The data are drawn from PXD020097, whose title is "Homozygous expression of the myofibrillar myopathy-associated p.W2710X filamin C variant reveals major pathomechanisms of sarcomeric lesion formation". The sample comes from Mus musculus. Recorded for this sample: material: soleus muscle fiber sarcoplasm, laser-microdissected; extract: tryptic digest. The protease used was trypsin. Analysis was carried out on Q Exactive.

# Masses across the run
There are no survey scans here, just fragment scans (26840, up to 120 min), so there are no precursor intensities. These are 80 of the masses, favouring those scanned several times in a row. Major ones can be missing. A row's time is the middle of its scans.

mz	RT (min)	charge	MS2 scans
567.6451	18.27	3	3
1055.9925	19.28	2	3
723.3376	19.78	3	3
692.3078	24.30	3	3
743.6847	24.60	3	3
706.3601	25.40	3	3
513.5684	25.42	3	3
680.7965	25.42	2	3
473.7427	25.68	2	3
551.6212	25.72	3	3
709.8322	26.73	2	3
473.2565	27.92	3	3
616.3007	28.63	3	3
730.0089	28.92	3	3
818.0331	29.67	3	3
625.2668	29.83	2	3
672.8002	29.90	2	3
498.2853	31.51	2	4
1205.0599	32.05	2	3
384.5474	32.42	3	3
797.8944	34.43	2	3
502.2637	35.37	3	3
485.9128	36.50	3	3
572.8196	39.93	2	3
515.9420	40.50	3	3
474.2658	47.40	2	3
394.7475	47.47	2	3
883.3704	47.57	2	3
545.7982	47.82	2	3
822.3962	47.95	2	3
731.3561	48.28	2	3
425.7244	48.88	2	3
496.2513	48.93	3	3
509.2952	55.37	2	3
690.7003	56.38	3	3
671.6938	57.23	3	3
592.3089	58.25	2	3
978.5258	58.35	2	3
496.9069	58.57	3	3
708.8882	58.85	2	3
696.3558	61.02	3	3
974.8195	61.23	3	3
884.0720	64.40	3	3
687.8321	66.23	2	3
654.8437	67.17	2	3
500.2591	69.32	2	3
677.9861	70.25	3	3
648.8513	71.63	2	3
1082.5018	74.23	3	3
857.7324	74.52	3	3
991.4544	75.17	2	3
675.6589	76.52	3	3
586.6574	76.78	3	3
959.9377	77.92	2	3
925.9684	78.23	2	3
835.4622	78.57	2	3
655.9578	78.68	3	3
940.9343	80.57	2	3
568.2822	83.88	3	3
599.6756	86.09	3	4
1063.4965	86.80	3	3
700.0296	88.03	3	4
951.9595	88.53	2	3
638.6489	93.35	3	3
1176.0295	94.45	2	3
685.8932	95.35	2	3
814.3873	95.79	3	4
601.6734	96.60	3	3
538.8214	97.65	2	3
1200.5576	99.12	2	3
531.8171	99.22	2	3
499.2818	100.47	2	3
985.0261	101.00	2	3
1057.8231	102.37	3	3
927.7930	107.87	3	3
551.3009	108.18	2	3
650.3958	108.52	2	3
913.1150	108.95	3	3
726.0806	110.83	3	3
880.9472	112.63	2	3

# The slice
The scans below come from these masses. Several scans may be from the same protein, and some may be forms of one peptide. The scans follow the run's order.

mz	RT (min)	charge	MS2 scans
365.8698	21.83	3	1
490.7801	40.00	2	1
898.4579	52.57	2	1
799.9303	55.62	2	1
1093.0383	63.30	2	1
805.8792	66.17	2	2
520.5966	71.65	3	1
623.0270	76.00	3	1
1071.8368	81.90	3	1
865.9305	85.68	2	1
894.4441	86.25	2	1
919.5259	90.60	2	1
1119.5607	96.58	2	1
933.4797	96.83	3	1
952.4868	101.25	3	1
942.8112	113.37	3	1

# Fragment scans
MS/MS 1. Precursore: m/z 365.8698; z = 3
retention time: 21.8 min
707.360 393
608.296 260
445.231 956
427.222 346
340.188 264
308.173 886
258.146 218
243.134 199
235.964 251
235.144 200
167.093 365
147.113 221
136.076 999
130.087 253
Best match: [Carbamidomethyl]-IHHYVIEK
Reliability: low
Other possibilities: IH[Carbamidomethyl]HYVIEK (very low)
These differ only in where the modification sits.
Protein: Titin (Ttn, A2ASS6), if the peptide is right
Fragment annotation for the leading candidate:
y1-NH3: 130.09
immonium Y: 136.08
y1: 147.11
IE internal: 243.13
y2-H2O: 258.15
b2: 308.17
b3-H2O: 427.22
b3: 445.23
b4: 608.30
b5: 707.36

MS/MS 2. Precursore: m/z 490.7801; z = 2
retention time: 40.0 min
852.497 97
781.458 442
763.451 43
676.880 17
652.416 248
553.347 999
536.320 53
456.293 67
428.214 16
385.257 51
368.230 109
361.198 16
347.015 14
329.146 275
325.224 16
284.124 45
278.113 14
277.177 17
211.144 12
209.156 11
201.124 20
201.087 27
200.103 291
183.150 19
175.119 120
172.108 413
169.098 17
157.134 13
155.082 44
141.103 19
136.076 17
Best match: [Carbamidomethyl]-AAEVPAPIR
Reliability: high
Other possibilities: nothing close
Protein: Titin (Ttn, A2ASS6)
Fragment annotation:
PA-CO internal: 141.10
PA internal: 169.10
a2: 172.11
y1: 175.12
PI-CO internal: 183.15
b2: 200.10
AE internal: 201.09
PI internal: 211.14
y5 2+: 277.18
b3: 329.15
y3-NH3: 368.23
y3: 385.26
b4: 428.21
y4: 456.29
y5-NH3: 536.32
y5: 553.35
y6: 652.42
y7-H2O: 763.45
y7: 781.46
y8: 852.50

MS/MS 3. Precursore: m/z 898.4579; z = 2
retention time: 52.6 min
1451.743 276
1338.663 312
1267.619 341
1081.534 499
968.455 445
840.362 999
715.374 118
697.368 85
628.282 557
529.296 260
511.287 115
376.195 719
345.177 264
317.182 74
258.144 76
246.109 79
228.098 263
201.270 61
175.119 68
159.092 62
Best match: SSAVLAWLKPDHDGGSR
Reliability: very high
Other possibilities: nothing close
Protein: Titin (Ttn, A2ASS6)
Fragment annotation:
immonium W: 159.09
y1: 175.12
b3-H2O: 228.10
b3: 246.11
SAV internal: 258.14
a4: 317.18
b4: 345.18
y4: 376.20
b6-H2O: 511.29
b6: 529.30
y6: 628.28
b7-H2O: 697.37
b7: 715.37
y8: 840.36
y9: 968.46
y10: 1081.53
y11: 1267.62
y12: 1338.66
y13: 1451.74

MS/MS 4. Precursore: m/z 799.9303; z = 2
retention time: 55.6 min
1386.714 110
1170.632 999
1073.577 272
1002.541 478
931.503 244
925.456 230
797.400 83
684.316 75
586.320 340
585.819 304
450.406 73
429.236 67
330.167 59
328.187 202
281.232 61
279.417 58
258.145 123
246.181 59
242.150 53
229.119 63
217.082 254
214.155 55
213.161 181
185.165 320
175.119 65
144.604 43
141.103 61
Best match: VLDTPAAC[Carbamidomethyl]QK[Formyl]LQVK
Reliability: high
Other possibilities: nothing close
Protein: Titin (Ttn, A2ASS6)
Fragment annotation:
a2: 185.17
b2: 213.16
LQ-CO internal: 214.16
DT internal: 217.08
LD internal: 229.12
LQ internal: 242.15
y2: 246.18
b3: 328.19
LDT internal: 330.17
b4: 429.24
y10 2+: 585.82
y10 2+ M+1: 586.32
PAAC[Carbamidomethyl]QK[Formyl] internal: 684.32
y7: 931.50
y8: 1002.54
y9: 1073.58
y10: 1170.63
y12: 1386.71

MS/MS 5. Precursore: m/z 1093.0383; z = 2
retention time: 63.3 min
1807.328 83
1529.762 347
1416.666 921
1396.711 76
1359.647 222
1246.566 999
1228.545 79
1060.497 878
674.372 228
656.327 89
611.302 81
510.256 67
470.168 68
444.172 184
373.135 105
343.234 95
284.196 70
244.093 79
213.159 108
Best match: VLAENEIGIGEPC[Carbamidomethyl]ETTEPVK
Reliability: high
Other possibilities: nothing close
Protein: Titin (Ttn, A2ASS6)
Fragment annotation:
b2: 213.16
EN internal: 244.09
b3: 284.20
y3: 343.23
ENE internal: 373.14
AENE internal: 444.17
b5-NH3: 510.26
b6: 656.33
y6: 674.37
y9: 1060.50
y11-H2O: 1228.55
y11: 1246.57
y12: 1359.65
y13: 1416.67
y14: 1529.76

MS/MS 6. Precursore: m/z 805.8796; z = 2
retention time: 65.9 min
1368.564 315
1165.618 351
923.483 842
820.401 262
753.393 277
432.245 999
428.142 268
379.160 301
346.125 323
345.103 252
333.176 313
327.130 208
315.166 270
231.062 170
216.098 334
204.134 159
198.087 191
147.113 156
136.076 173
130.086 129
Best match: DDGGTEITNYIVE[Carbamidomethyl]K
Reliability: moderate
Other possibilities: DDGGTEITNYIVEK[Carbamidomethyl] (very low)
These differ only in where the modification sits.
Protein: Titin (Ttn, A2ASS6), if the peptide is right
Fragment annotation for the leading candidate:
y1-NH3: 130.09
immonium Y: 136.08
y1: 147.11
TN-H2O internal: 198.09
TN internal: 216.10
b2: 231.06
y2-H2O: 315.17
y2: 333.18
b4: 345.10
TNY internal: 379.16
b5-H2O: 428.14
y3: 432.25
y7: 923.48
y9: 1165.62

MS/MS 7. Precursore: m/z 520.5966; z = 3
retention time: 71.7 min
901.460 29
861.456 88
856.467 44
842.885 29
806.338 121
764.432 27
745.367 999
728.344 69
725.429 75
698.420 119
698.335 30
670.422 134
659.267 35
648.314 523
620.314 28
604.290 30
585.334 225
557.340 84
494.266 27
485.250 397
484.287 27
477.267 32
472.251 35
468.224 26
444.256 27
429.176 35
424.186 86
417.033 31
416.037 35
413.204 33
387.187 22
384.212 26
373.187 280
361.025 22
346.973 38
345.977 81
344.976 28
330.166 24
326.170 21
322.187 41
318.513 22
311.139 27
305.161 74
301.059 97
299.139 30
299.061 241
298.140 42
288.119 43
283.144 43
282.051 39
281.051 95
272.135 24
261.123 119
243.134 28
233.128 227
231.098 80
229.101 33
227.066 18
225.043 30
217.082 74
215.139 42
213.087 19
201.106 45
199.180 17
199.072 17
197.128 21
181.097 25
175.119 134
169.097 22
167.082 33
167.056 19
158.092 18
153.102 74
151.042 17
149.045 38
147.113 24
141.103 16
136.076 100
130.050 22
Best match: VSELTEGVPYYFR
Reliability: very high
Other possibilities: nothing close
Protein: Titin (Ttn, A2ASS6)
Fragment annotation:
immonium Y: 136.08
y1-NH3: 158.09
b2-H2O: 169.10
y1: 175.12
VP internal: 197.13
SE-H2O internal: 199.07
TE-H2O internal: 213.09
LT internal: 215.14
SE internal: 217.08
TE internal: 231.10
PY-CO internal: 233.13
EL internal: 243.13
PY internal: 261.12
YF-CO internal: 283.14
TEG internal: 288.12
b3-H2O: 298.14
y2-NH3: 305.16
YF internal: 311.14
y2: 322.19
SEL internal: 330.17
y5 2+: 373.19
TEGV internal: 387.19
PYY internal: 424.19
y3-NH3: 468.22
y3: 485.25
y4: 648.31
b7-H2O: 698.34
y5-NH3: 728.34
y5: 745.37
y7: 901.46

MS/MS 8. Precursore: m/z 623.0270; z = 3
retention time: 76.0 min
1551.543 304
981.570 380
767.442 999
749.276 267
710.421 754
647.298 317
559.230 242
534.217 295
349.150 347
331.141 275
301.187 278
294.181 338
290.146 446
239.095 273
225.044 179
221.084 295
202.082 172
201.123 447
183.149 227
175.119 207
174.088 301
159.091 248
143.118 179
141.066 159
Best match: NSFPITIITLGPPSKPK[Carbamidomethyl]
Reliability: very low
Other possibilities: nothing close
Protein: Titin (Ttn, A2ASS6), if the peptide is right
Fragment annotation:
a2: 174.09
b2: 202.08
y2: 301.19
b3-H2O: 331.14
b3: 349.15
y6: 710.42
y7: 767.44
y9: 981.57

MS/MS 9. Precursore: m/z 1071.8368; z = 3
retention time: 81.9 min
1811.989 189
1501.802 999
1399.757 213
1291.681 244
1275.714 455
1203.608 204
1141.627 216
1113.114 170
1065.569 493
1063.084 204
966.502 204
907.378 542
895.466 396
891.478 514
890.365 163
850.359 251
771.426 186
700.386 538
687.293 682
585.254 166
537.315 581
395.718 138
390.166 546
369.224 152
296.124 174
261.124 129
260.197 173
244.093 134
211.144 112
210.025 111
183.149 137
Best match: [Carbamidomethyl]-VSAENEYGVGEPYEMPEPIVATEQPAPPR
Reliability: very low
Other possibilities: nothing close
Protein: Titin (Ttn, A2ASS6), if the peptide is right
Fragment annotation:
PI-CO internal: 183.15
PI internal: 211.14
EN internal: 244.09
PY internal: 261.12
y3: 369.22
EPY internal: 390.17
y5: 537.32
b6: 687.29
b7: 850.36
y8: 895.47
b8: 907.38
y9: 966.50
y10: 1065.57
y12: 1275.71
y14: 1501.80

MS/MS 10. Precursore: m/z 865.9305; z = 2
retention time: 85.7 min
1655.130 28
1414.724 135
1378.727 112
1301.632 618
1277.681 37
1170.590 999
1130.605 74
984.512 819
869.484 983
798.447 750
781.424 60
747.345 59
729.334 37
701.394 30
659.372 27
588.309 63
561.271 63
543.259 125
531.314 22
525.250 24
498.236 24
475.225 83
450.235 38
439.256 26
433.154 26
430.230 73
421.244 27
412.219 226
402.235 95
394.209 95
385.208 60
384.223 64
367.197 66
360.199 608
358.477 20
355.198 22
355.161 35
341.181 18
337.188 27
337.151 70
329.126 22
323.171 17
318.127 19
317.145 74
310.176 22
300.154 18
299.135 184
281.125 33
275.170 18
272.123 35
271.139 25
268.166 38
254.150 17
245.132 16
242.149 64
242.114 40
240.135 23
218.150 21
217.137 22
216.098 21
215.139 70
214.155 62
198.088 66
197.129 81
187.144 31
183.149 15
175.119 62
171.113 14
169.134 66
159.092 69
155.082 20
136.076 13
Best match: GSATLMWDAPLLDGGAR
Reliability: very high
Other possibilities: nothing close
Protein: Titin (Ttn, A2ASS6)
Fragment annotation:
immonium W: 159.09
y1: 175.12
TL-CO internal: 187.14
TL-H2O internal: 197.13
b3-H2O: 198.09
TL internal: 215.14
b3: 216.10
LM-CO internal: 217.14
LM internal: 245.13
b4-H2O: 299.14
b4: 317.15
MW internal: 318.13
y4: 360.20
a5: 402.24
b5-H2O: 412.22
b5: 430.23
MWD internal: 433.15
PLLD internal: 439.26
y5: 475.23
b6-H2O: 543.26
b6: 561.27
y6: 588.31
y7: 701.39
b7-H2O: 729.33
b7: 747.35
y8-NH3: 781.42
y8: 798.45
y9: 869.48
y10: 984.51
y11: 1170.59
y12: 1301.63
y13: 1414.72

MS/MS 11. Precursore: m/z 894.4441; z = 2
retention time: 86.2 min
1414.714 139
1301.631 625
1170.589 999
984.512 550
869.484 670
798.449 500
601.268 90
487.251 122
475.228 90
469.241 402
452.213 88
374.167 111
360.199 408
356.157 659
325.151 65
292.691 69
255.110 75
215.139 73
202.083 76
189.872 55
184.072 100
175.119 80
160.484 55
Against scan 10, this peptide measures about 57.03 Da heavier. The peaks in common include scan 10's y4, y5, y8, y9, y10, y11, y12 and y13. Moved by the same mass: that scan's b4 to 374.17, b5 to 487.25.
Best match: [Carbamidomethyl]-GSATLMWDAPLLDGGAR
Reliability: moderate
Other possibilities: nothing close
Protein: Titin (Ttn, A2ASS6), if the peptide is right
Fragment annotation:
y1: 175.12
b2-H2O: 184.07
b2: 202.08
TL internal: 215.14
b3-H2O: 255.11
b4-H2O: 356.16
y4: 360.20
b4: 374.17
b5-H2O: 469.24
y5: 475.23
b5: 487.25
y8: 798.45
y9: 869.48
y10: 984.51
y11: 1170.59
y12: 1301.63
y13: 1414.71

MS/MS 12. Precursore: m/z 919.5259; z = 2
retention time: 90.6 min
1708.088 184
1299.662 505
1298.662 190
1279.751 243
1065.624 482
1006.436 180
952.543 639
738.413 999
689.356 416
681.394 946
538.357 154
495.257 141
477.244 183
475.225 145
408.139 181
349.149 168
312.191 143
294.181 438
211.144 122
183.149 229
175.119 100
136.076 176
Best match: NSFPITIITLGPPSK[Formyl]PK
Reliability: very low
Other possibilities: NSFPITIITLGPPSKPK[Formyl] (very low)
These differ only in where the modification sits.
Protein: Titin (Ttn, A2ASS6), if the peptide is right
Fragment annotation for the leading candidate:
PI-CO internal: 183.15
PI internal: 211.14
PIT-H2O internal: 294.18
PIT internal: 312.19
b3: 349.15
PITII internal: 538.36
y6: 681.39
y7: 738.41
y9: 952.54
y10: 1065.62
y12: 1279.75

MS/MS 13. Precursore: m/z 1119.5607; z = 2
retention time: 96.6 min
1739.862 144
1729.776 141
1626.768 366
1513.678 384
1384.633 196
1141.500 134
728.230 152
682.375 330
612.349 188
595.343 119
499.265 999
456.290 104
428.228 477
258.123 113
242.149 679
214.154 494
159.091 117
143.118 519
Best match: [Carbamidomethyl]-LAWALIEDNC[Carbamidomethyl]EALSYTAIK
Reliability: very low
Other possibilities: nothing close
Protein: Titin (Ttn, A2ASS6), if the peptide is right
Fragment annotation:
a1: 143.12
immonium W: 159.09
a2: 214.15
b2: 242.15
AW internal: 258.12
b3: 428.23
b4: 499.27
y5: 595.34
b5: 612.35
y6: 682.38
y12: 1384.63
y13: 1513.68
y14: 1626.77

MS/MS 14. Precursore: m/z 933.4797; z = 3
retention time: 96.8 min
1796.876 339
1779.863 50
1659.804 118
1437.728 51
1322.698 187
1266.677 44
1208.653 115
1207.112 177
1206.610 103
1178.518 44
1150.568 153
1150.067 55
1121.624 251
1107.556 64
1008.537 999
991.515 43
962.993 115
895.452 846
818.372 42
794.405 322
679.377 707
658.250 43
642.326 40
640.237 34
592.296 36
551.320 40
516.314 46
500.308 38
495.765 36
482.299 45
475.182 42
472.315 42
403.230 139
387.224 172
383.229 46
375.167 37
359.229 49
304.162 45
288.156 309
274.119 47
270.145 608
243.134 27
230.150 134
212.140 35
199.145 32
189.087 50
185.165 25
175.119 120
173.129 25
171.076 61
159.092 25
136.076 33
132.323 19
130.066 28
Best match: TSVVLSWTKPDFDGGSIITDYLVER
Reliability: very high
Other possibilities: nothing close
Protein: Titin (Ttn, A2ASS6)
Fragment annotation:
immonium Y: 136.08
immonium W: 159.09
b2-H2O: 171.08
y1: 175.12
b2: 189.09
VV internal: 199.15
TK-H2O internal: 212.14
TK internal: 230.15
b3-H2O: 270.15
SW internal: 274.12
b3: 288.16
y2: 304.16
a4: 359.23
SWT internal: 375.17
b4: 387.22
y3: 403.23
a5: 472.32
PDFD internal: 475.18
b5-H2O: 482.30
y8-H2O 2+: 495.77
b5: 500.31
y4: 516.31
y5: 679.38
y6: 794.41
y7: 895.45
y17 2+: 962.99
y8-NH3: 991.52
y8: 1008.54
y9: 1121.62
y20 2+: 1150.07
y21 2+: 1206.61
y21 2+ M+1: 1207.11
y10: 1208.65
y12: 1322.70
y13: 1437.73
b16-H2O: 1659.80
y16: 1796.88

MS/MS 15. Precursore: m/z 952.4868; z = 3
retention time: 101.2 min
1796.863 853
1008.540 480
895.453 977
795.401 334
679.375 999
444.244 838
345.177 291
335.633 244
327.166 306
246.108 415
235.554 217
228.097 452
Best match: [Carbamidomethyl]-TSVVLSWTKPDFDGGSIITDYLVER
Reliability: low
Other possibilities: nothing close
Protein: Titin (Ttn, A2ASS6), if the peptide is right
Fragment annotation:
b2-H2O: 228.10
b2: 246.11
b3-H2O: 327.17
b3: 345.18
b4: 444.24
y5: 679.38
y7: 895.45
y8: 1008.54
y16: 1796.86

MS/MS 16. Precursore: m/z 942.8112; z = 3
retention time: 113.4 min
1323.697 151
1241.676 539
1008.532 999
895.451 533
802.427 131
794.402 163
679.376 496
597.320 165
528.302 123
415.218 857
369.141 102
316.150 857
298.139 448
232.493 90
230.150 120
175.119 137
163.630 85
Best match: [Formyl]-TSVVLSWTKPDFDGGSIITDYLVER
Reliability: low
Other possibilities: nothing close
Protein: Titin (Ttn, A2ASS6), if the peptide is right
Fragment annotation:
y1: 175.12
TK internal: 230.15
b3-H2O: 298.14
b3: 316.15
b4: 415.22
b5: 528.30
b6-H2O: 597.32
y5: 679.38
y6: 794.40
y7: 895.45
y8: 1008.53

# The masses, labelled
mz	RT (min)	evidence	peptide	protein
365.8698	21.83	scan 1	[Carbamidomethyl]-IHHYVIEK (uncertain)	Ttn, if the peptide is right
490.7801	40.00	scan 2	[Carbamidomethyl]-AAEVPAPIR	Ttn
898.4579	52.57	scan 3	SSAVLAWLKPDHDGGSR	Ttn
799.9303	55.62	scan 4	VLDTPAAC[Carbamidomethyl]QK[Formyl]LQVK	Ttn
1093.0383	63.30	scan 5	VLAENEIGIGEPC[Carbamidomethyl]ETTEPVK	Ttn
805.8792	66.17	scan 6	DDGGTEITNYIVE[Carbamidomethyl]K (uncertain)	Ttn, if the peptide is right
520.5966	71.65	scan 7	VSELTEGVPYYFR	Ttn
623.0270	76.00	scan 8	NSFPITIITLGPPSKPK[Carbamidomethyl] (only a guess)	Ttn, if the peptide is right
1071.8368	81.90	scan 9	[Carbamidomethyl]-VSAENEYGVGEPYEMPEPIVATEQPAPPR (only a guess)	Ttn, if the peptide is right
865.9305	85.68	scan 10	GSATLMWDAPLLDGGAR	Ttn
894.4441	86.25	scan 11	[Carbamidomethyl]-GSATLMWDAPLLDGGAR (uncertain)	Ttn, if the peptide is right
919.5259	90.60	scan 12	NSFPITIITLGPPSK[Formyl]PK (only a guess)	Ttn, if the peptide is right
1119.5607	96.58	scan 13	[Carbamidomethyl]-LAWALIEDNC[Carbamidomethyl]EALSYTAIK (only a guess)	Ttn, if the peptide is right
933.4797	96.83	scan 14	TSVVLSWTKPDFDGGSIITDYLVER	Ttn
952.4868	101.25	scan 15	[Carbamidomethyl]-TSVVLSWTKPDFDGGSIITDYLVER (only a guess)	Ttn, if the peptide is right
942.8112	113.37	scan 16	[Formyl]-TSVVLSWTKPDFDGGSIITDYLVER (only a guess)	Ttn, if the peptide is right

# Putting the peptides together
- Scans 2, 3, 4, 5, 7, 10 and 14: 7 peptides of Titin (Ttn, A2ASS6). These scans cover residues 29151-29164, 29228-29256, 29266-29290, 30252-30268, 30298-30310 and 30349-30365 of its 35213 residues. Scans 1, 6, 8, 9, 11, 12, 13, 15 and 16 may belong here too.